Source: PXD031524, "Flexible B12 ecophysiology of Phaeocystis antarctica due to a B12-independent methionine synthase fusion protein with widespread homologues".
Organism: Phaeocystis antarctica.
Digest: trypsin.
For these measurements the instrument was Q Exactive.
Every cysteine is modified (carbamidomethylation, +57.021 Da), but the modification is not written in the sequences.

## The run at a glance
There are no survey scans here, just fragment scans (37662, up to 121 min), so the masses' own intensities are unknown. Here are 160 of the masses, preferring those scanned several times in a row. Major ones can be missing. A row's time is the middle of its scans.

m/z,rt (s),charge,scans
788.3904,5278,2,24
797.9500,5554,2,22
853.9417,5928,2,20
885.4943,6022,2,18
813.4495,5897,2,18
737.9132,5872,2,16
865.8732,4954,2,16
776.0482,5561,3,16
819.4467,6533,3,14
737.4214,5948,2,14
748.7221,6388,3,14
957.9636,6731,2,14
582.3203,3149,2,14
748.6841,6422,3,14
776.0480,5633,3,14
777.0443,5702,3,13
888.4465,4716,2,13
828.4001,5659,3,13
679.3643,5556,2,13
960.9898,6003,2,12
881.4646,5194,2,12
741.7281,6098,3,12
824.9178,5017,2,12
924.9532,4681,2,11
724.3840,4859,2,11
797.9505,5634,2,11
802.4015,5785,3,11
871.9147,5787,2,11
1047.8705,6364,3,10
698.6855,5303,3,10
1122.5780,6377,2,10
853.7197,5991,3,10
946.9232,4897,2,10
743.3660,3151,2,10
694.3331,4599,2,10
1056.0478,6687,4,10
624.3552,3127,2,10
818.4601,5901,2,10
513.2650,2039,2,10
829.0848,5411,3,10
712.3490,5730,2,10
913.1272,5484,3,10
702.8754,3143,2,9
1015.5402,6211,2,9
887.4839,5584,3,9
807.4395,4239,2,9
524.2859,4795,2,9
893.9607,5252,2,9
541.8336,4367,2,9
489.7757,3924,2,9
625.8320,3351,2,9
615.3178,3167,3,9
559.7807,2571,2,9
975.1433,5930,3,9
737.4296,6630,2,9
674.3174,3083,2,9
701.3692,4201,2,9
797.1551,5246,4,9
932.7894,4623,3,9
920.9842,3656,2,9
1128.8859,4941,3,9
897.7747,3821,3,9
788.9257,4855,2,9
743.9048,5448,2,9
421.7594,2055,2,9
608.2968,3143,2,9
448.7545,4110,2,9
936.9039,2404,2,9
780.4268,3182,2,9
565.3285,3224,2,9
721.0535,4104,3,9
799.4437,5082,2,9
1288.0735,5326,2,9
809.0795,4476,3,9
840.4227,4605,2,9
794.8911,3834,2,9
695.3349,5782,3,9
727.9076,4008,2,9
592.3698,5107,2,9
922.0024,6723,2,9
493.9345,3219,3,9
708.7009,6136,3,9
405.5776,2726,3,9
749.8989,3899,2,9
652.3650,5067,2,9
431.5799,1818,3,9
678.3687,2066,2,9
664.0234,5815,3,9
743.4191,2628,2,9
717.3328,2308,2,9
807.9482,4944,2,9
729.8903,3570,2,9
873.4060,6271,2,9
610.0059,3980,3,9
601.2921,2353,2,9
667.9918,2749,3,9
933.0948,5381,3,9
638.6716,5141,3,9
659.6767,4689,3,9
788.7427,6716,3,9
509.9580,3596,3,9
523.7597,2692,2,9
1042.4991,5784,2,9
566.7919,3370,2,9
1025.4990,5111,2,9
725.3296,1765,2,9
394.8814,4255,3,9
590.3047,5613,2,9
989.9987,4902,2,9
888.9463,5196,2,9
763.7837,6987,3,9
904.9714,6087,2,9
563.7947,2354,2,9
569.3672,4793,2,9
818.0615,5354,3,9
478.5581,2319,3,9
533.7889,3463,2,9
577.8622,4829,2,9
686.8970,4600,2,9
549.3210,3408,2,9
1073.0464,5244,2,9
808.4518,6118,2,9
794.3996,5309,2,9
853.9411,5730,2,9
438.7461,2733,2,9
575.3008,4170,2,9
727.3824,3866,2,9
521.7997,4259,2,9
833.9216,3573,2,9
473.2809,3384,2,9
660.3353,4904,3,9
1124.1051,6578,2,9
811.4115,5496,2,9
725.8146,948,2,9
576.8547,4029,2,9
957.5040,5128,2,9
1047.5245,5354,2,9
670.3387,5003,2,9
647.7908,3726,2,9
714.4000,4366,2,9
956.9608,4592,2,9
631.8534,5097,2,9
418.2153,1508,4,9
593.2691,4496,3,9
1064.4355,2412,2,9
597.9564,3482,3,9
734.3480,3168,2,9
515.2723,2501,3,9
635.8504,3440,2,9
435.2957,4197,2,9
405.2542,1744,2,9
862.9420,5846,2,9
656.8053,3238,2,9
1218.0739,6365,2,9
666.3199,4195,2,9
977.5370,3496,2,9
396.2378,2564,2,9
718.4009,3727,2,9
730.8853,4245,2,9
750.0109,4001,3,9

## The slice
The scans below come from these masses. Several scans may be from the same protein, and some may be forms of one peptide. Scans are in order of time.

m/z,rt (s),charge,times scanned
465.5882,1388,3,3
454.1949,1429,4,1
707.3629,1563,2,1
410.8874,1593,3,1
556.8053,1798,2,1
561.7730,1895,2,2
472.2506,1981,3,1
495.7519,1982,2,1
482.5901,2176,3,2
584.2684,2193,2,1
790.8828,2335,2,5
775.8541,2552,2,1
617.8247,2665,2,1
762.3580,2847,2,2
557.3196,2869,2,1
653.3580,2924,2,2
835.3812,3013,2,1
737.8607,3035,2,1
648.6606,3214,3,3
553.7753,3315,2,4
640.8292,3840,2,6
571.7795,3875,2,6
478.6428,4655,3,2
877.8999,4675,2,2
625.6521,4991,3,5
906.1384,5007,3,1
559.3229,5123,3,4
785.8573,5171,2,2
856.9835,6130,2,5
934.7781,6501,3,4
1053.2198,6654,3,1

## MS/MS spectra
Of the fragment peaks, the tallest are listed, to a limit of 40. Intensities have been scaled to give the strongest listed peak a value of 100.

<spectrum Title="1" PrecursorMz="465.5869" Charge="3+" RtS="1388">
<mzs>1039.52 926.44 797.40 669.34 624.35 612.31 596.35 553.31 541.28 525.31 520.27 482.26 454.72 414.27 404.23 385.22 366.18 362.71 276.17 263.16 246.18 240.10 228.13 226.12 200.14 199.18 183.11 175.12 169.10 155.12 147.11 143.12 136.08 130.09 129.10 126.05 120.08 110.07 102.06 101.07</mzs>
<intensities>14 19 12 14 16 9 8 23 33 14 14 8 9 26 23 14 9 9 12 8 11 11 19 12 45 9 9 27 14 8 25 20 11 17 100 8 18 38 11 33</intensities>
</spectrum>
Ions assigned: 175.12 [y1 +R] | 276.17 [y2 +T] | 404.23 [y3 +Q] | 541.28 [y4 +H] | 669.34 [y5 +Q] | 797.40 [y6 +Q] | 926.44 [y7 +E] | 1039.52 [y8 +L] | 520.27 [y8(2+)] | 454.72 [y7-H2O(2+)] | 226.12 [b2-NH3] | 101.07 [Q immonium] | 102.06 [E immonium] | 110.07 [H immonium]
Candidate sequences: {"KNILEQQHQTR": "good, 90%"}
From: Polyadenylate-binding protein (PANT1444_LOCUS11531, A0A7S0ETD6)

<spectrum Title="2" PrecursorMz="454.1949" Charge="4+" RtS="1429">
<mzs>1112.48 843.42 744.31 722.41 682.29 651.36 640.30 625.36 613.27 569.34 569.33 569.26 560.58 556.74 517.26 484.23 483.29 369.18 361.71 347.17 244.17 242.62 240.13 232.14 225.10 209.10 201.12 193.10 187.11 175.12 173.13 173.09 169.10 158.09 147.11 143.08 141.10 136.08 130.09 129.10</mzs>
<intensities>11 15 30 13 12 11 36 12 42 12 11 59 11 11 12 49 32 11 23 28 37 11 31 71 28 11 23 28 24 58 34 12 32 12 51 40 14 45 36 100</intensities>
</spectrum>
Ions assigned: 175.12 [y1 +R] | 232.14 [y2 +G] | 347.17 [y3 +D] | 484.23 [y4 +H] | 242.62 [y4(2+)] | 613.27 [y5 +E] | 744.31 [y6 +M] | 143.08 [b2 +AA] | 158.09 [y1-NH3] | 1112.48 [y10-CH4SO]
Candidate sequences: {"AAGDVSHADVM[Oxidation]MEHDGR": "good, 85%"}
From: RRM domain-containing protein (PANT1444_LOCUS2942, A0A7S0E283)

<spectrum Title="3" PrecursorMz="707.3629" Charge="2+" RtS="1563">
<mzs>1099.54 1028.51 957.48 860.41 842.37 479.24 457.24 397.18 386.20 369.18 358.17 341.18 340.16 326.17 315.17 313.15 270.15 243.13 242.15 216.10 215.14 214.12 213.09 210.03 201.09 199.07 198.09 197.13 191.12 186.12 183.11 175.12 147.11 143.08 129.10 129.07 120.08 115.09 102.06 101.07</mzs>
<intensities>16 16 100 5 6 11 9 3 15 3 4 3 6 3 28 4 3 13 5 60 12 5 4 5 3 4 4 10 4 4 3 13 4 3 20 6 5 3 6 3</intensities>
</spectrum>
Ions assigned: 175.12 [y1 +R] | 860.41 [y9] | 957.48 [y10 +P] | 479.24 [y10(2+)] | 1028.51 [y11 +A] | 1099.54 [y12 +A] | 216.10 [b2 +TN] | 315.17 [b3 +V] | 386.20 [b4 +A] | 457.24 [b5 +A] | 198.09 [b2-H2O] | 199.07 [b2-NH3] | 369.18 [b4-NH3] | 101.07 [int. GA-CO] | 115.09 [int. AA-CO] | 129.07 [int. GA] | 143.08 [int. AA] | 186.12 [int. NV-CO] | 214.12 [int. NV] | 242.15 [int. VAA] | 397.18 [int. PGGAN] | 102.06 [E immonium]
Candidate sequences: {"TNVAAPGGANVASER": "good, 90%"}
From: Protein kinase domain-containing protein (PANT1444_LOCUS2813, A0A7S0E1V6)

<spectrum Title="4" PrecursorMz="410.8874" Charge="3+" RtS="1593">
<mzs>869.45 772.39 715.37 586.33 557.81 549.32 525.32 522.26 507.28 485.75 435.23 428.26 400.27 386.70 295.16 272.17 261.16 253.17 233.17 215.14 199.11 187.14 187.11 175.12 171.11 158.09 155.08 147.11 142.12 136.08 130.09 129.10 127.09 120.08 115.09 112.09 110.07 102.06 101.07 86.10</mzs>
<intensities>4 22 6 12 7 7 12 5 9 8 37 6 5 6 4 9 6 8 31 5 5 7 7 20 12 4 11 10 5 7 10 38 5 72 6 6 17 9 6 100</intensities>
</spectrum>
Ions assigned: 175.12 [y1 +R] | 272.17 [y2 +P] | 400.27 [y3 +K] | 586.33 [y5 +GE] | 715.37 [y6 +E] | 772.39 [y7 +G] | 386.70 [y7(2+)] | 869.45 [y8 +P] | 435.23 [y8(2+)] | 485.75 [y9(2+) +T] | 261.16 [b2 +FI] | 158.09 [y1-NH3] | 233.17 [a2] | 127.09 [int. PG-CO] | 155.08 [int. PG] | 171.11 [int. TP-CO] | 187.14 [int. IT-CO] | 199.11 [int. TP] | 215.14 [int. IT] | 86.10 [L/I immonium] | 102.06 [E immonium] | 112.09 [R-NH3 immonium] | 120.08 [F immonium]
Candidate sequences: {"FITPGEGEKPR": "firm, 99%"}
From: peptidylprolyl isomerase (PANT1444_LOCUS20828, A0A7S0I525)

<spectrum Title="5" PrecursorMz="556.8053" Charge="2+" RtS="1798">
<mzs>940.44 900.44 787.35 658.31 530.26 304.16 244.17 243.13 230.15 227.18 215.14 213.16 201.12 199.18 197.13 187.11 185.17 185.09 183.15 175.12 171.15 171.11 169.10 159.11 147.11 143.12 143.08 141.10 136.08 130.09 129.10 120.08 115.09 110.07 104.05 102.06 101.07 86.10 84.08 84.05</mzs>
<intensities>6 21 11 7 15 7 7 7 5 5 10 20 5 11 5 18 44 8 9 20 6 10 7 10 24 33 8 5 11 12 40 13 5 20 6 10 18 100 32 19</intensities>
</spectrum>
Ions assigned: 175.12 [y1 +R] | 304.16 [y2 +E] | 530.26 [y4 +PE] | 658.31 [y5 +Q] | 787.35 [y6 +E] | 900.44 [y7 +L] | 213.16 [b2 +VI] | 185.17 [a2] | 84.05 [E-H2O immonium] | 86.10 [L/I immonium] | 101.07 [Q immonium] | 102.06 [E immonium]
Candidate sequences: {"VILEQPEER": "good, 90%"}
From: Nucleotide-diphospho-sugar transferase domain-containing protein (PANT1444_LOCUS14039, A0A7S0HRR0)

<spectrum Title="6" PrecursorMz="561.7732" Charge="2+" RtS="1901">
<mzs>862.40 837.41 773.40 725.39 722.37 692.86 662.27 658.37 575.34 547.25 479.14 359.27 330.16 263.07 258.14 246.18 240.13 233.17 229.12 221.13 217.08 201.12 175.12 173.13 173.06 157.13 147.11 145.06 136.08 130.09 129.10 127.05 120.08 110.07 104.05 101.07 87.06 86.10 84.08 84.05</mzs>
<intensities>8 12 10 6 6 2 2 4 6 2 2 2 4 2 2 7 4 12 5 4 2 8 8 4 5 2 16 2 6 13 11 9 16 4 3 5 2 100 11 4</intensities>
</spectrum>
Ions assigned: 147.11 [y1 +K] | 246.18 [y2 +V] | 359.27 [y3 +I] | 575.34 [y5 +SE] | 722.37 [y6 +M[Oxidation]] | 837.41 [y7 +D] | 173.06 [b2 +GD] | 129.10 [y1-H2O] | 130.09 [y1-NH3] | 658.37 [y6-CH4SO] | 773.40 [y7-CH4SO] | 145.06 [a2] | 258.14 [a3] | 201.12 [int. DL-CO] | 217.08 [int. SE] | 229.12 [int. DL] | 263.07 [int. DM[Oxidation]] | 330.16 [int. SEI] | 479.14 [int. DM[Oxidation]SE] | 84.05 [E-H2O immonium] | 84.08 [K-NH3 immonium] | 86.10 [L/I immonium] | 104.05 [M immonium]
Candidate sequences: {"GDLDM[Oxidation]SEIVK": "firm, 99%"}
From: ADF-H domain-containing protein (PANT1444_LOCUS8594, A0A7S0HIW0)

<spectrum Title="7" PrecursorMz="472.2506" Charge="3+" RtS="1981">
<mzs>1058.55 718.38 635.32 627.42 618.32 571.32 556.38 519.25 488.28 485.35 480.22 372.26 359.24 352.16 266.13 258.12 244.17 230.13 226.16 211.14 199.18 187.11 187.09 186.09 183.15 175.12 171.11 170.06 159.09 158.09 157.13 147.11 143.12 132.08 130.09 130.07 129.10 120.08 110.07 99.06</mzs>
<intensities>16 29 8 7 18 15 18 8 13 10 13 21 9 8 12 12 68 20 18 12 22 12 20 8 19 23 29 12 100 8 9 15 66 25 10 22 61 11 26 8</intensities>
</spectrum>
Ions assigned: 147.11 [y1 +K] | 244.17 [y2 +P] | 372.26 [y3 +K] | 485.35 [y4 +I] | 556.38 [y5 +A] | 627.42 [y6 +A] | 1058.55 [y10] | 171.11 [b2 +VA] | 129.10 [y1-H2O] | 130.09 [y1-NH3] | 226.16 [y2-H2O] | 143.12 [a2] | 158.09 [int. NA-CO] | 186.09 [int. NA] | 230.13 [int. AW-CO] | 258.12 [int. AW] | 159.09 [W immonium]
Candidate sequences: {"VAWSDDNAAIKPK": "firm, 99%"}
From: ADF-H domain-containing protein (PANT1444_LOCUS8594, A0A7S0HIW0)

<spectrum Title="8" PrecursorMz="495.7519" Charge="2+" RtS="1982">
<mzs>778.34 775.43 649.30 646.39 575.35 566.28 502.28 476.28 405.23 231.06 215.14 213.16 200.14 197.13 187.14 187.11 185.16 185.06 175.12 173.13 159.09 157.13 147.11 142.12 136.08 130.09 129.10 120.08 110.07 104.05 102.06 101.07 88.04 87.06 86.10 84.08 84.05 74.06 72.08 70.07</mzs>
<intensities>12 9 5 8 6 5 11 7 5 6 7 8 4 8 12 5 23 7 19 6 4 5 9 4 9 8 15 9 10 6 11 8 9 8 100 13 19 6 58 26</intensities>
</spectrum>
Ions assigned: 175.12 [y1 +R] | 405.23 [y3 +MV] | 649.30 [y5 +ED] | 778.34 [y6 +E] | 213.16 [b2 +VL] | 185.16 [a2] | 72.08 [V immonium] | 84.05 [E-H2O immonium] | 86.10 [L/I immonium] | 88.04 [D immonium] | 102.06 [E immonium] | 104.05 [M immonium]
Candidate sequences: {"VLEEDMVR": "firm, 99%"}
From: Acetyl-CoA carboxylase (PANT1444_LOCUS14217, A0A7S0EX54)

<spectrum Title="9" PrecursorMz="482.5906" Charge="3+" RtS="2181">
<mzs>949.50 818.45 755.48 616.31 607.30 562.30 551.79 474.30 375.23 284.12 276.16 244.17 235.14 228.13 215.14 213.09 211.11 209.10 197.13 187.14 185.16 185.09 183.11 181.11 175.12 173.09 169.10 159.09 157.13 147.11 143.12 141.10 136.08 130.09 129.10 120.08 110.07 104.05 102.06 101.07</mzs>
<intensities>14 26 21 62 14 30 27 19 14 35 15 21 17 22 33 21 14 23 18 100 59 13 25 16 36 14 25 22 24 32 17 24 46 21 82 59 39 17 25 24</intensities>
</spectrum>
Ions assigned: 175.12 [y1 +R] | 551.79 [y9(2+)] | 616.31 [y10(2+) +E] | 215.14 [b2 +TI] | 607.30 [y10-H2O(2+)] | 197.13 [b2-H2O] | 187.14 [a2] | 101.07 [Q immonium] | 102.06 [E immonium] | 120.08 [F immonium]
Candidate sequences: {"TIEVRPDQFQGR": "good, 90%"}
From: RRM domain-containing protein (PANT1444_LOCUS2942, A0A7S0E283)

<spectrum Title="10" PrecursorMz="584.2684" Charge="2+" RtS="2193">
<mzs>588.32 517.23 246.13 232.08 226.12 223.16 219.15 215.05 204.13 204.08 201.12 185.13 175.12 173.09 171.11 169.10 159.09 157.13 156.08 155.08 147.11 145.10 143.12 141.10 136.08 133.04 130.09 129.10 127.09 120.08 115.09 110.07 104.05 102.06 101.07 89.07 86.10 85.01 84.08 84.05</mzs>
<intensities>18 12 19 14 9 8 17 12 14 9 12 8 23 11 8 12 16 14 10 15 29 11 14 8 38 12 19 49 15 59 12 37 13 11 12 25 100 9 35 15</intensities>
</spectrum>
Ions assigned: 147.11 [y1 +K] | 588.32 [y5] | 232.08 [b2 +AC] | 129.10 [y1-H2O] | 130.09 [y1-NH3] | 204.08 [a2] | 84.08 [K-NH3 immonium] | 86.10 [L/I immonium] | 120.08 [F immonium] | 133.04 [C(cam) immonium]
Candidate sequences: {"ACFSNPACLK": "good, 90%"}
From: VDE lipocalin domain-containing protein (PANT1444_LOCUS8519, A0A7S0EHK6)

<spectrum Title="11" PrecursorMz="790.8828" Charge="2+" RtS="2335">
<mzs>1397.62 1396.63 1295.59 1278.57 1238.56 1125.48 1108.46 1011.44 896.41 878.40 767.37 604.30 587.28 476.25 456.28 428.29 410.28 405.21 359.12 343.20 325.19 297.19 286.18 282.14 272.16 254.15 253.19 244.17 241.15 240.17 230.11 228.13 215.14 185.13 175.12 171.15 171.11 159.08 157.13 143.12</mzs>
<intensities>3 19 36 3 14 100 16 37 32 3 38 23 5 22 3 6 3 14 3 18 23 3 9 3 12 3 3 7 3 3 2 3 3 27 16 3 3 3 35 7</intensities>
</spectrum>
Ions assigned: 175.12 [y1 +R] | 405.21 [y3 +TE] | 476.25 [y4 +A] | 604.30 [y5 +Q] | 767.37 [y6 +Y] | 896.41 [y7 +E] | 1011.44 [y8 +D] | 1125.48 [y9 +N] | 1238.56 [y10 +I] | 1295.59 [y11 +G] | 1396.63 [y12 +T] | 185.13 [b2 +AL] | 286.18 [b3 +T] | 343.20 [b4 +G] | 456.28 [b5 +I] | 587.28 [y5-NH3] | 878.40 [y7-H2O] | 1108.46 [y9-NH3] | 1278.57 [y11-NH3] | 325.19 [b4-H2O] | 157.13 [a2] | 428.29 [a5] | 143.12 [int. GI-CO] | 159.08 [int. TG] | 171.11 [int. GI] | 215.14 [int. LT] | 228.13 [int. IN] | 254.15 [int. LTG-H2O] | 272.16 [int. LTG] | 359.12 [int. NDE]
Candidate sequences: {"ALTGINDEYQATER": "firm, 99%"}
From: a variant or close relative of ADF-H domain-containing protein (PANT1444_LOCUS8594, A0A7S0HIW0)

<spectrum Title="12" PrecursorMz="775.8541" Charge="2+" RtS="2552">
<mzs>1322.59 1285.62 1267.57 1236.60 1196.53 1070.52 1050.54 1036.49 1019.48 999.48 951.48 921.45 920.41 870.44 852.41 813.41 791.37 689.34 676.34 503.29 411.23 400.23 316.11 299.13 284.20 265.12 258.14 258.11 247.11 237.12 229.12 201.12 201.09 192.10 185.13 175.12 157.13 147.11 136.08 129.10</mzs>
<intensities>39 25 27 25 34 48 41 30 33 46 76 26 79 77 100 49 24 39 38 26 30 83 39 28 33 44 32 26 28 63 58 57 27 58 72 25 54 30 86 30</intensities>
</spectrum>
Ions assigned: 175.12 [y1 +R] | 400.23 [y4 +PAG] | 676.34 [y6 +FE] | 791.37 [y7 +D] | 920.41 [y8 +E] | 1019.48 [y9 +V] | 1322.59 [y12 +SDT] | 229.12 [b2 +VE] | 201.12 [a2]
Candidate sequences: {"VESDTVEDFEPAGR": "firm, 99%"}
From: SET domain-containing protein (PANT1444_LOCUS20556, A0A7S0I520)

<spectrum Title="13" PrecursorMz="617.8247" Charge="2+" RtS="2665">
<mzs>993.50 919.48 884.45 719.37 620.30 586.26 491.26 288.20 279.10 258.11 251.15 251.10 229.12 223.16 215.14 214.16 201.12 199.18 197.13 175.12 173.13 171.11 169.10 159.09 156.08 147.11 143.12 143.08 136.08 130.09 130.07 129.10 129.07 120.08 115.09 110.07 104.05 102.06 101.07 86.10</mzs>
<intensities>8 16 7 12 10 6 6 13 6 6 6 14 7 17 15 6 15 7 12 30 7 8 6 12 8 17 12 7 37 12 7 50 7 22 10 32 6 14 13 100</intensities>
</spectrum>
Ions assigned: 147.11 [y1 +K] | 129.10 [y1-H2O] | 130.09 [y1-NH3] | 86.10 [L/I immonium] | 102.06 [E immonium] | 104.05 [M immonium]
Candidate sequences: {"GDLDMSEIVKK": "tentative, 60%"}
From: ADF-H domain-containing protein (PANT1444_LOCUS8594, A0A7S0HIW0), if the peptide is right

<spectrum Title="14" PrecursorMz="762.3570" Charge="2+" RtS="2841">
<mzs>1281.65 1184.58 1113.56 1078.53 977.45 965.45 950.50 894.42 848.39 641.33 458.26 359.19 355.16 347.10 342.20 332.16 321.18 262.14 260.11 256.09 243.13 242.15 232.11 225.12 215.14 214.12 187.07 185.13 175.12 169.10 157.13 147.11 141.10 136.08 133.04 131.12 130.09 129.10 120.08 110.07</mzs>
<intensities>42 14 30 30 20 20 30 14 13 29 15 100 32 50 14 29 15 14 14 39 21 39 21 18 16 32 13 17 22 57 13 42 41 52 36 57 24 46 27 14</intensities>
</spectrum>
Ions assigned: 147.11 [y1 +K] | 262.14 [y2 +D] | 359.19 [y3 +P] | 458.26 [y4 +V] | 894.42 [y8] | 965.45 [y9 +A] | 187.07 [b2 +AD] | 347.10 [b3 +C] | 129.10 [y1-H2O] | 130.09 [y1-NH3] | 133.04 [C(cam) immonium] | 136.08 [Y immonium]
Candidate sequences: {"ADCVIADASYVPDK": "firm, 99%"}
From: Rab GDP dissociation inhibitor (PANT1444_LOCUS5469, A0A7S0HHQ9)

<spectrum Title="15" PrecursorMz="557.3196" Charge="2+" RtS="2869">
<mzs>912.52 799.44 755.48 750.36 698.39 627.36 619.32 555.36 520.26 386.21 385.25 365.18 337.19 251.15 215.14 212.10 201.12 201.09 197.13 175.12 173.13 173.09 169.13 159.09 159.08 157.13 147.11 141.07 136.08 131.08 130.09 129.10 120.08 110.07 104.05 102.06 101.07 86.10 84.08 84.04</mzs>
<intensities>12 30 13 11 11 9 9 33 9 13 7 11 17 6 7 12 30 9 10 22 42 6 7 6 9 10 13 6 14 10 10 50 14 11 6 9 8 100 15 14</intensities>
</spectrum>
Ions assigned: 175.12 [y1 +R] | 555.36 [y5] | 755.48 [y7 +SL] | 159.08 [b2 +AS] | 141.07 [b2-H2O] | 212.10 [b3-H2O] | 131.08 [a2] | 84.04 [E-H2O immonium] | 86.10 [L/I immonium] | 102.06 [E immonium]
Candidate sequences: {"ASAESLPVALR": "good, 90%"}
From: Uncharacterized protein (PANT1444_LOCUS13230, A0A7S0EV94)

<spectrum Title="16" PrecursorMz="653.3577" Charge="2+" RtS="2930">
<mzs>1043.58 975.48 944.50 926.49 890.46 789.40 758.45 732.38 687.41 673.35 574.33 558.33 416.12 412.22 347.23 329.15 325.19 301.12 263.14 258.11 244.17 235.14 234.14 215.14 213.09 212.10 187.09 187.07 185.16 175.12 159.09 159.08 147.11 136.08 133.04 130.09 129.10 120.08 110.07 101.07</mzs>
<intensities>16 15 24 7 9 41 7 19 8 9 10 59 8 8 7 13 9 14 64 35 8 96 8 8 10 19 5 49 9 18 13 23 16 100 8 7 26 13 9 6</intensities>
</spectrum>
Ions assigned: none made
Candidate sequences: none found

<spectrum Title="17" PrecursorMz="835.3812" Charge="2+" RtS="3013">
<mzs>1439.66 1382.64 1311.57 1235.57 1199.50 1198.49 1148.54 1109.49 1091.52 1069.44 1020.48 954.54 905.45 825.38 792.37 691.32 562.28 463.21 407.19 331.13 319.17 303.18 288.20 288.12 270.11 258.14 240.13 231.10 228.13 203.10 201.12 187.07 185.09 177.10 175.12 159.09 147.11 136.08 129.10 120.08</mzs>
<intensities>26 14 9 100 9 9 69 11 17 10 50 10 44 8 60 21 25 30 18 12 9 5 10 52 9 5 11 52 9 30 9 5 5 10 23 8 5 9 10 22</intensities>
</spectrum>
Ions assigned: 175.12 [y1 +R] | 303.18 [y2 +Q] | 463.21 [y3 +C] | 562.28 [y4 +V] | 691.32 [y5 +E] | 792.37 [y6 +T] | 905.45 [y7 +I] | 1020.48 [y8 +D] | 1091.52 [y9 +A] | 1148.54 [y10 +G] | 1235.57 [y11 +S] | 1382.64 [y12 +F] | 1439.66 [y13 +G] | 231.10 [b2 +TE] | 288.12 [b3 +G] | 270.11 [b3-H2O] | 203.10 [a2] | 187.07 [int. EG] | 331.13 [int. SGAD] | 120.08 [F immonium]
Candidate sequences: {"TEGFSGADITEVCQR": "firm, 99%"}
From: Vesicle-fusing ATPase (PANT1444_LOCUS8168, A0A7S0EHL0)

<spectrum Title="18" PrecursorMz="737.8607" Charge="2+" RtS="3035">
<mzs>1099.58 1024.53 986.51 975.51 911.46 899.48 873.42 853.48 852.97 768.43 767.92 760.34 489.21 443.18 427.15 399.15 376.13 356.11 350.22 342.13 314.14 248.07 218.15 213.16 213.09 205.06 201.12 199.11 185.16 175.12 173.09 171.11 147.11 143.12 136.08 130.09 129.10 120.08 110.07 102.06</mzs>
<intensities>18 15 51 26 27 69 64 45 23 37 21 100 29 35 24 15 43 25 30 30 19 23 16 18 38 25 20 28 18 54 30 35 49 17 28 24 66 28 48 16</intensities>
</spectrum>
Ions assigned: 175.12 [y1 +R] | 760.34 [y7] | 873.42 [y8 +L] | 986.51 [y9 +I] | 1099.58 [y10 +L] | 248.07 [b2 +SC] | 376.13 [b3 +Q] | 489.21 [b4 +L] | 102.06 [E immonium]
Candidate sequences: {"SCQLILPAEACGR": "firm, 99%"}
From: Rab GDP dissociation inhibitor (PANT1444_LOCUS5469, A0A7S0HHQ9)

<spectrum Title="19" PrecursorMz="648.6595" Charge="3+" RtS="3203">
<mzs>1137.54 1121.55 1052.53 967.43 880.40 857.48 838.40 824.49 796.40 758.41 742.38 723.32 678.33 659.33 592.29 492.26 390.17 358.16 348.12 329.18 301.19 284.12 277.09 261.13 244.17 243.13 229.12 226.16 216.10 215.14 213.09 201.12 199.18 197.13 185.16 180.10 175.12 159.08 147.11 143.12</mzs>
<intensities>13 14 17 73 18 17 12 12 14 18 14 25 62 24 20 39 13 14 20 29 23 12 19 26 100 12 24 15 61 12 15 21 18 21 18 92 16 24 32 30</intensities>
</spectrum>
Ions assigned: 147.11 [y1 +K] | 244.17 [y2 +P] | 659.33 [y6] | 796.40 [y7 +H] | 742.38 [y13(2+)] | 261.13 [b2 +IM[Oxidation]] | 390.17 [b3 +E] | 226.16 [y2-H2O] | 197.13 [b2-CH4SO] | 348.12 [int. M[Oxidation]EA]
Candidate sequences: {"IM[Oxidation]EALSVLQM[Oxidation]HSDNVPK": "good, 90%"}
From: Polyadenylate-binding protein (PANT1444_LOCUS11531, A0A7S0ETD6)

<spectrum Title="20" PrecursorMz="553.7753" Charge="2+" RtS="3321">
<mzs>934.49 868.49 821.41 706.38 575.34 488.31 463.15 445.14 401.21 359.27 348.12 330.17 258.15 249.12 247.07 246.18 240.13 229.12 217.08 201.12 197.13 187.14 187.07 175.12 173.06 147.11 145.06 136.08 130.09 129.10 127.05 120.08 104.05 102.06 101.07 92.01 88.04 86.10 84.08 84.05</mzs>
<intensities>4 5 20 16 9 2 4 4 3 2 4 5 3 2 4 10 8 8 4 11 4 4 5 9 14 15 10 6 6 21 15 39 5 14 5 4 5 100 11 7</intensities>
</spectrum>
Relative to scan 6, the neutral mass is about 16.00 Da lighter. The peaks in common include that scan's b2, y1, y2, y3 and y5. Shifted by that mass: scan 6's y6 to 706.38, y7 to 821.41.
Ions assigned: 147.11 [y1 +K] | 246.18 [y2 +V] | 359.27 [y3 +I] | 488.31 [y4 +E] | 575.34 [y5 +S] | 706.38 [y6 +M] | 821.41 [y7 +D] | 934.49 [y8 +L] | 173.06 [b2 +GD] | 129.10 [y1-H2O] | 130.09 [y1-NH3] | 145.06 [a2] | 258.15 [a3] | 201.12 [int. DL-CO] | 217.08 [int. SE] | 229.12 [int. DL] | 247.07 [int. DM] | 330.17 [int. SEI] | 348.12 [int. MSE] | 463.15 [int. DMSE] | 84.05 [E-H2O immonium] | 84.08 [K-NH3 immonium] | 86.10 [L/I immonium] | 88.04 [D immonium] | 102.06 [E immonium] | 104.05 [M immonium]
Candidate sequences: {"GDLDMSEIVK": "firm, 99%"}
From: ADF-H domain-containing protein (PANT1444_LOCUS8594, A0A7S0HIW0)

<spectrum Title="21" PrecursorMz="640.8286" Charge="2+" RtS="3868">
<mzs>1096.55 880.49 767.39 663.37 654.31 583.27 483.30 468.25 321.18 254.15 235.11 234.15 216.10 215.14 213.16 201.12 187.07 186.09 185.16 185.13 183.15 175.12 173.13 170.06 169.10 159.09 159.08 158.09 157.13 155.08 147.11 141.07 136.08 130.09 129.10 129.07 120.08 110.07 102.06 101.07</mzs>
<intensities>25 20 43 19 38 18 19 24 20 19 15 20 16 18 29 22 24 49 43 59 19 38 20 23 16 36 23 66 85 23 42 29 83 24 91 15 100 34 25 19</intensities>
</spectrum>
Ions assigned: 175.12 [y1 +R] | 185.13 [b2 +LA] | 158.09 [y1-NH3] | 157.13 [a2] | 120.08 [F immonium]
Candidate sequences: {"LAASFVSDLSDR": "tentative, 60%"}
From: Next to BRCA1 central domain-containing protein (PANT1444_LOCUS18844, A0A7S0I0G2), if the peptide is right

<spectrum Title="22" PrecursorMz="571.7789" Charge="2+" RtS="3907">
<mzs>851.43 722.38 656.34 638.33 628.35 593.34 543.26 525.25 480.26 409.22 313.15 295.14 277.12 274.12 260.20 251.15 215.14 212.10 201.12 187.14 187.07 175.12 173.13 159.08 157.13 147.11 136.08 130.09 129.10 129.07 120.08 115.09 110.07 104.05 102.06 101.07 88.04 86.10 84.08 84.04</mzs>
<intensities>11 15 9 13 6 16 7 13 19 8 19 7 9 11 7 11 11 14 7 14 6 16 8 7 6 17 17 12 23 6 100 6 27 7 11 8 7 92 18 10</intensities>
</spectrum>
Ions assigned: 175.12 [y1 +R] | 409.22 [y3 +SF] | 480.26 [y4 +A] | 593.34 [y5 +I] | 722.38 [y6 +E] | 851.43 [y7 +E] | 274.12 [b3-H2O] | 159.08 [int. AS] | 277.12 [int. FE] | 84.04 [E-H2O immonium] | 86.10 [L/I immonium] | 102.06 [E immonium] | 120.08 [F immonium]
Candidate sequences: {"GSFEEIASFR": "firm, 99%"}
From: Ras-like protein (PANT1444_LOCUS12511, A0A7S0HL94)

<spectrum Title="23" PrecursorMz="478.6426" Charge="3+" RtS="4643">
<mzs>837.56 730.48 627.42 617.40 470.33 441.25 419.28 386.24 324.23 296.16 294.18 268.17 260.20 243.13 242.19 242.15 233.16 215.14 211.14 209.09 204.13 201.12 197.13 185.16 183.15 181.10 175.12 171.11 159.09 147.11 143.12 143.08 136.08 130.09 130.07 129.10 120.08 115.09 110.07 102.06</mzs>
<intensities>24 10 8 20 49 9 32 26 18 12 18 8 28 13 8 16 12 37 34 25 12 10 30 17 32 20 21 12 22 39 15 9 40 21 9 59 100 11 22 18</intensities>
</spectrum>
Ions assigned: 147.11 [y1 +K] | 386.24 [y4 +PAA] | 627.42 [y6 +LK] | 837.56 [y8 +PL] | 419.28 [y8(2+)] | 243.13 [b2 +EL] | 129.10 [y1-H2O] | 130.09 [y1-NH3] | 201.12 [y2-NH3] | 296.16 [b3-H2O] | 102.06 [a1] | 215.14 [a2] | 242.15 [int. AAV] | 324.23 [int. LPL]
Candidate sequences: {"ELAAVLPLLKPAAK": "good, 90%"}
From: Rab GDP dissociation inhibitor (PANT1444_LOCUS5469, A0A7S0HHQ9)

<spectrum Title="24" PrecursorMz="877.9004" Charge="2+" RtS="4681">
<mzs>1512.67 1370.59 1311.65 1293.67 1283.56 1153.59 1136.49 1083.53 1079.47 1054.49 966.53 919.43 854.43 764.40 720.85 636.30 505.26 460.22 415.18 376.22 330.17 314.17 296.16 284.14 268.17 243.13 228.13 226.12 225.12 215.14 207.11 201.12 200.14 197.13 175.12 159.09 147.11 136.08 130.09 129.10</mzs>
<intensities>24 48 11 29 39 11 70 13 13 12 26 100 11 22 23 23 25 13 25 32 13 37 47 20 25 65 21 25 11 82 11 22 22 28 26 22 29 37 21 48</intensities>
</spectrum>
Ions assigned: 147.11 [y1 +K] | 376.22 [y4 +ASA] | 505.26 [y5 +E] | 636.30 [y6 +M] | 919.43 [y8 +PW] | 460.22 [y8(2+)] | 1079.47 [y9 +C] | 1136.49 [y10 +G] | 1283.56 [y11 +F] | 1370.59 [y12 +S] | 1512.67 [y14 +AA] | 243.13 [b2 +EL] | 314.17 [b3 +A] | 129.10 [y1-H2O] | 130.09 [y1-NH3] | 200.14 [y2-H2O] | 201.12 [y2-NH3] | 225.12 [b2-H2O] | 296.16 [b3-H2O] | 215.14 [a2] | 284.14 [int. PW] | 415.18 [int. PWM] | 159.09 [W immonium]
Candidate sequences: {"ELAASFGCPWMEASAK": "firm, 99%"}
From: Ras-like protein (PANT1444_LOCUS12511, A0A7S0HL94)

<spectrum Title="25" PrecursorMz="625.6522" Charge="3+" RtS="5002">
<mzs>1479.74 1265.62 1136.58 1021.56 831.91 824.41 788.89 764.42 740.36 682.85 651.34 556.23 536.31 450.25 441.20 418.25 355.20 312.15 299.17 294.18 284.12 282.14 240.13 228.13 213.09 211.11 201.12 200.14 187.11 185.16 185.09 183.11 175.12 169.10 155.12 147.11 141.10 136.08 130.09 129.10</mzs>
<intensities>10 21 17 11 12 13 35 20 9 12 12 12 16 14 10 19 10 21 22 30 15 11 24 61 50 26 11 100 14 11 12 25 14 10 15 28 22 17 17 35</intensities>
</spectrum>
Ions assigned: 147.11 [y1 +K] | 294.18 [y2 +F] | 536.31 [y4 +EL] | 651.34 [y5 +D] | 764.42 [y6 +L] | 1021.56 [y8 +EK] | 1136.58 [y9 +D] | 1265.62 [y10 +E] | 682.85 [y11(2+) +V] | 1479.74 [y12 +D] | 740.36 [y12(2+)] | 788.89 [y13(2+) +P] | 824.41 [y14(2+) +A] | 228.13 [b2 +NL] | 299.17 [b3 +A] | 129.10 [y1-H2O] | 130.09 [y1-NH3] | 211.11 [b2-NH3] | 282.14 [b3-NH3] | 200.14 [a2] | 141.10 [int. AP-CO] | 169.10 [int. AP] | 185.09 [int. PD-CO] | 213.09 [int. PD] | 284.12 [int. APD] | 312.15 [int. PDV] | 441.20 [int. PDVE] | 556.23 [int. PDVED]
Candidate sequences: {"NLAPDVEDEKLDELFK": "firm, 99%"}
From: Polyadenylate-binding protein (PANT1444_LOCUS11531, A0A7S0ETD6)

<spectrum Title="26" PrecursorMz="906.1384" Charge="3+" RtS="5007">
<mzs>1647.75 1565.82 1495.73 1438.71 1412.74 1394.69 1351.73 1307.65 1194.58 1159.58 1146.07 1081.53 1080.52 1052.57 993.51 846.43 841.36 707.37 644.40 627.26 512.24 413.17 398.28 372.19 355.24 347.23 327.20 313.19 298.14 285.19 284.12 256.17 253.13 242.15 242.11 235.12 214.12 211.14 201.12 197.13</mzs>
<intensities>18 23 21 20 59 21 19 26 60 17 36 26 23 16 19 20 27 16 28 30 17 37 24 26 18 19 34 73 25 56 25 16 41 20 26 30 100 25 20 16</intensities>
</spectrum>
Ions assigned: 347.23 [y3 +TVK] | 644.40 [y6 +PTV] | 1052.57 [y10] | 1351.73 [y13 +ADL] | 1565.82 [y15 +DV] | 1146.07 [y22(2+)] | 214.12 [b3 +AAA] | 313.19 [b4 +V] | 285.19 [a4] | 242.15 [int. AAV] | 284.12 [int. PGE] | 355.24 [int. AAVL] | 413.17 [int. PGEE] | 512.24 [int. PGEEV] | 627.26 [int. PGEEVD]
Candidate sequences: {"AAAVLPGEEVDVDVADLHEAAPTVTVK": "good, 90%"}
From: Next to BRCA1 central domain-containing protein (PANT1444_LOCUS18844, A0A7S0I0G2)

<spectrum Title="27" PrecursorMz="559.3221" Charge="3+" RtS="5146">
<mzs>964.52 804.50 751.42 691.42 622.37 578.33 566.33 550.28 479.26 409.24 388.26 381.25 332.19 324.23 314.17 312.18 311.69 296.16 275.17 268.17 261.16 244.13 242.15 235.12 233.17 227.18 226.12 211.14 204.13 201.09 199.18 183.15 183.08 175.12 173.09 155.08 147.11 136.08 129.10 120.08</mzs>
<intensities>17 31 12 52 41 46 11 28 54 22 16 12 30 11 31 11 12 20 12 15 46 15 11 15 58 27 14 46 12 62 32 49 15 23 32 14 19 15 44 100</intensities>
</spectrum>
Ions assigned: 147.11 [y1 +K] | 204.13 [y2 +G] | 275.17 [y3 +A] | 388.26 [y4 +L] | 622.37 [y6 +PH] | 311.69 [y6(2+)] | 751.42 [y7 +E] | 964.52 [y9 +NV] | 261.16 [b2 +LF] | 129.10 [y1-H2O] | 233.17 [a2] | 242.15 [int. LAG] | 324.23 [int. PLI] | 566.33 [int. PLIQN] | 120.08 [F immonium]
Candidate sequences: {"LFPLIQNVEPHLAGK": "firm, 99%"}
From: Polyadenylate-binding protein (PANT1444_LOCUS11531, A0A7S0ETD6)

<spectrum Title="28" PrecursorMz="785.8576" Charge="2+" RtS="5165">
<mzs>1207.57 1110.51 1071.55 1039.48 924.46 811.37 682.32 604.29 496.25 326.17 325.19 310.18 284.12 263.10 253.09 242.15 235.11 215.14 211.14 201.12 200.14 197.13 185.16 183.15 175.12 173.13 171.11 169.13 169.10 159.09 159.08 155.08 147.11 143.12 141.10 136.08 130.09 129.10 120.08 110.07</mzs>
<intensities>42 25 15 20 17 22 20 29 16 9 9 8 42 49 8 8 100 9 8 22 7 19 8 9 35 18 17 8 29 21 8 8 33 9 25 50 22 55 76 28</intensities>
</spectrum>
Ions assigned: 147.11 [y1 +K] | 310.18 [y2 +Y] | 496.25 [y3 +W] | 682.32 [y5 +GE] | 811.37 [y6 +E] | 924.46 [y7 +L] | 1039.48 [y8 +D] | 1110.51 [y9 +A] | 1207.57 [y10 +P] | 604.29 [y10(2+)] | 263.10 [b2 +DF] | 129.10 [y1-H2O] | 130.09 [y1-NH3] | 235.11 [a2] | 141.10 [int. PA-CO] | 169.10 [int. PA] | 284.12 [int. PAD] | 120.08 [F immonium] | 136.08 [Y immonium] | 159.09 [W immonium]
Candidate sequences: {"DFTPADLEGEWYK": "firm, 99%"}
From: VDE lipocalin domain-containing protein (PANT1444_LOCUS8519, A0A7S0EHK6)

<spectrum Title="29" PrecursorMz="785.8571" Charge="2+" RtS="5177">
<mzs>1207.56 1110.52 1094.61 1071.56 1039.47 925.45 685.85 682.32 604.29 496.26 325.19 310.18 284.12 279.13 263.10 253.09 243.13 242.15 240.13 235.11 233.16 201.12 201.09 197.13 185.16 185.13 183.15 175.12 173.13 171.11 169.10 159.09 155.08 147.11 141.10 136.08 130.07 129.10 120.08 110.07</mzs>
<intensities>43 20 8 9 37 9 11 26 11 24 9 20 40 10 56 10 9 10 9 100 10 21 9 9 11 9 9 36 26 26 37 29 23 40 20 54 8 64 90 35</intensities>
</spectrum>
Same precursor as scan 28 and at about the same time. The peaks in common include that scan's y1, y2, y3, y5, y8, y9, y10 and y10(2+).
Ions assigned: 147.11 [y1 +K] | 310.18 [y2 +Y] | 496.26 [y3 +W] | 682.32 [y5 +GE] | 1039.47 [y8 +DLE] | 1110.52 [y9 +A] | 1207.56 [y10 +P] | 604.29 [y10(2+)] | 263.10 [b2 +DF] | 129.10 [y1-H2O] | 235.11 [a2] | 141.10 [int. PA-CO] | 169.10 [int. PA] | 243.13 [int. LE] | 284.12 [int. PAD] | 120.08 [F immonium] | 136.08 [Y immonium] | 159.09 [W immonium]
Candidate sequences: {"DFTPADLEGEWYK": "firm, 99%"}
From: VDE lipocalin domain-containing protein (PANT1444_LOCUS8519, A0A7S0EHK6)

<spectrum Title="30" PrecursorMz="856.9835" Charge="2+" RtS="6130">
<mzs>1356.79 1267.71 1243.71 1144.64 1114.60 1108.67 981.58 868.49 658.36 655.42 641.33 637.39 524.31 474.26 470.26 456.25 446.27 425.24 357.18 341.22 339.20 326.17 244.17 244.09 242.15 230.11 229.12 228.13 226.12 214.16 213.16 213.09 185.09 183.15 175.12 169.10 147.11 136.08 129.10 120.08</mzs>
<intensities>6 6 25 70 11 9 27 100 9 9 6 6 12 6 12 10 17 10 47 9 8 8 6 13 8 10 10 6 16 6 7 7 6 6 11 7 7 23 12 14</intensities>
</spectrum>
Ions assigned: 175.12 [y1 +R] | 446.27 [y4 +LAS] | 658.36 [y6 +PD] | 868.49 [y8 +PL] | 981.58 [y9 +L] | 1144.64 [y10 +Y] | 1243.71 [y11 +V] | 1356.79 [y12 +L] | 229.12 [b2 +LD] | 357.18 [b3 +Q] | 470.26 [b4 +L] | 641.33 [y6-NH3] | 185.09 [int. PD-CO] | 213.09 [int. PD] | 213.16 [int. LV] | 214.16 [int. QL-CO] | 242.15 [int. QL] | 244.09 [int. DQ] | 326.17 [int. LPD] | 341.22 [int. QLV] | 456.25 [int. DQLV] | 136.08 [Y immonium]
Candidate sequences: {"LDQLVYLPLPDLASR": "firm, 99%"}
From: Vesicle-fusing ATPase (PANT1444_LOCUS8168, A0A7S0EHL0)

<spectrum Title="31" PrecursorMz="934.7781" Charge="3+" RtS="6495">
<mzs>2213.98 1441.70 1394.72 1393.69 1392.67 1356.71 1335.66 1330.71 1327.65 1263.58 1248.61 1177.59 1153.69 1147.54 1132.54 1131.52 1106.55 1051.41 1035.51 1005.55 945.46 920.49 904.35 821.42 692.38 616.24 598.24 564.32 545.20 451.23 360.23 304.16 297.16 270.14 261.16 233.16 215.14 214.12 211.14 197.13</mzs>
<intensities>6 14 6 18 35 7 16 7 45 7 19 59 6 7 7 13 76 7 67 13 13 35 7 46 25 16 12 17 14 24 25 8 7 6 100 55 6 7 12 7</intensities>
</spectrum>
Ions assigned: 304.16 [y2 +ER] | 451.23 [y3 +F] | 564.32 [y4 +L] | 692.38 [y5 +Q] | 821.42 [y6 +E] | 920.49 [y7 +V] | 1035.51 [y8 +D] | 1106.55 [y9 +A] | 1177.59 [y10 +A] | 1248.61 [y11 +A] | 1335.66 [y12 +S] | 1392.67 [y13 +G] | 261.16 [b2 +LF] | 360.23 [b3 +V] | 1263.58 [b12] | 1131.52 [b11-H2O] | 233.16 [a2] | 197.13 [int. VP] | 214.12 [int. AAA] | 270.14 [int. PAT] | 545.20 [int. PATCD] | 616.24 [int. PATCDA]
Candidate sequences: {"LFVPATCDASSNFGSAAADVEQLFER": "firm, 99%"}
From: Rab GDP dissociation inhibitor (PANT1444_LOCUS5469, A0A7S0HHQ9)

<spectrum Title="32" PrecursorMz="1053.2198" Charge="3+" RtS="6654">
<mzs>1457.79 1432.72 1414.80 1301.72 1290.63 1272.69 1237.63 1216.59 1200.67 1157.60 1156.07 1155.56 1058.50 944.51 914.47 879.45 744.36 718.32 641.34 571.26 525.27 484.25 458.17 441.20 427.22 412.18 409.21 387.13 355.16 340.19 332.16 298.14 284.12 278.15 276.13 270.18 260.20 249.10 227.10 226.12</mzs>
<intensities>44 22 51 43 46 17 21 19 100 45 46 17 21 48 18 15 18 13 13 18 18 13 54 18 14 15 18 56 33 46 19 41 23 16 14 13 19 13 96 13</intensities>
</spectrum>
Ions assigned: none made
Candidate sequences: none found

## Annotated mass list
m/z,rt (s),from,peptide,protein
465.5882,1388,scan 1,KNILEQQHQTR,Polyadenylate-binding protein (A0A7S0ETD6)
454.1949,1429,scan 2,AAGDVSHADVM[Oxidation]MEHDGR,RRM domain-containing protein (A0A7S0E283)
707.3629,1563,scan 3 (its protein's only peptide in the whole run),TNVAAPGGANVASER,Protein kinase domain-containing protein (A0A7S0E1V6) (rests on one peptide)
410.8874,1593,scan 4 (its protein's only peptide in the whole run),FITPGEGEKPR,peptidylprolyl isomerase (A0A7S0I525) (rests on one peptide)
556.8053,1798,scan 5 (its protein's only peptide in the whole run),VILEQPEER,Nucleotide-diphospho-sugar transferase domain-containing protein (A0A7S0HRR0) (rests on one peptide)
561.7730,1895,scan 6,GDLDM[Oxidation]SEIVK,ADF-H domain-containing protein (A0A7S0HIW0)
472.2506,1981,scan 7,VAWSDDNAAIKPK,ADF-H domain-containing protein (A0A7S0HIW0)
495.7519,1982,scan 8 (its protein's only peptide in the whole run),VLEEDMVR,Acetyl-CoA carboxylase (A0A7S0EX54) (rests on one peptide)
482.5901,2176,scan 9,TIEVRPDQFQGR,RRM domain-containing protein (A0A7S0E283)
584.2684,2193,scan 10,ACFSNPACLK,VDE lipocalin domain-containing protein (A0A7S0EHK6)
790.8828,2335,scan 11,ALTGINDEYQATER,a variant or close relative of ADF-H domain-containing protein (A0A7S0HIW0)
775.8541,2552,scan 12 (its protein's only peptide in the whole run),VESDTVEDFEPAGR,SET domain-containing protein (A0A7S0I520) (rests on one peptide)
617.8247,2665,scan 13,GDLDMSEIVKK (uncertain),"ADF-H domain-containing protein (A0A7S0HIW0), if the peptide is right"
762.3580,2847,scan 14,ADCVIADASYVPDK,Rab GDP dissociation inhibitor (A0A7S0HHQ9)
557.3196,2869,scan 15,ASAESLPVALR,Uncharacterized protein (A0A7S0EV94)
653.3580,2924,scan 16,unlabelled,-
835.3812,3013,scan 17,TEGFSGADITEVCQR,Vesicle-fusing ATPase (A0A7S0EHL0)
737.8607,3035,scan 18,SCQLILPAEACGR,Rab GDP dissociation inhibitor (A0A7S0HHQ9)
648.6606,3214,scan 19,IM[Oxidation]EALSVLQM[Oxidation]HSDNVPK,Polyadenylate-binding protein (A0A7S0ETD6)
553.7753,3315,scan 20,GDLDMSEIVK,ADF-H domain-containing protein (A0A7S0HIW0)
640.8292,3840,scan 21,LAASFVSDLSDR (uncertain),"Next to BRCA1 central domain-containing protein (A0A7S0I0G2), if the peptide is right"
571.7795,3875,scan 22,GSFEEIASFR,Ras-like protein (A0A7S0HL94)
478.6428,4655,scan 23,ELAAVLPLLKPAAK,Rab GDP dissociation inhibitor (A0A7S0HHQ9)
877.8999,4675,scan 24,ELAASFGCPWMEASAK,Ras-like protein (A0A7S0HL94)
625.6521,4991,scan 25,NLAPDVEDEKLDELFK,Polyadenylate-binding protein (A0A7S0ETD6)
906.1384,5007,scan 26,AAAVLPGEEVDVDVADLHEAAPTVTVK,Next to BRCA1 central domain-containing protein (A0A7S0I0G2)
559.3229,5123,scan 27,LFPLIQNVEPHLAGK,Polyadenylate-binding protein (A0A7S0ETD6)
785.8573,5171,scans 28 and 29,DFTPADLEGEWYK,VDE lipocalin domain-containing protein (A0A7S0EHK6)
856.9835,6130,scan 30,LDQLVYLPLPDLASR,Vesicle-fusing ATPase (A0A7S0EHL0)
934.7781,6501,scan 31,LFVPATCDASSNFGSAAADVEQLFER,Rab GDP dissociation inhibitor (A0A7S0HHQ9)
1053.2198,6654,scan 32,unlabelled,-

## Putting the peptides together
- Scans 1, 19, 25 and 27: 4 peptides of Polyadenylate-binding protein (PANT1444_LOCUS11531, A0A7S0ETD6). These scans cover residues 141-156, 320-330, 506-520 and 547-563 of its 572 residues.
- Scans 2 and 9: 2 peptides of RRM domain-containing protein (PANT1444_LOCUS2942, A0A7S0E283). These scans cover residues 85-101 and 229-240 of its 240 residues.
- Scans 6, 7, 11 and 20: 3 peptides of ADF-H domain-containing protein (PANT1444_LOCUS8594, A0A7S0HIW0) or of its close relatives. Scan 13 may belong here too.
- Scans 10, 28 and 29: 2 peptides of VDE lipocalin domain-containing protein (PANT1444_LOCUS8519, A0A7S0EHK6). These scans cover residues 98-107 and 169-181 of its 375 residues.
- Scans 14, 18, 23 and 31: 4 peptides of Rab GDP dissociation inhibitor (PANT1444_LOCUS5469, A0A7S0HHQ9). These scans cover residues 331-344, 370-382, 427-440 and 460-485 of its 495 residues.
- Scans 17 and 30: 2 peptides of Vesicle-fusing ATPase (PANT1444_LOCUS8168, A0A7S0EHL0). These scans cover residues 35-49 and 75-89 of its 152 residues.
- Scans 22 and 24: 2 peptides of Ras-like protein (PANT1444_LOCUS12511, A0A7S0HL94). These scans cover residues 100-109 and 145-160 of its 201 residues.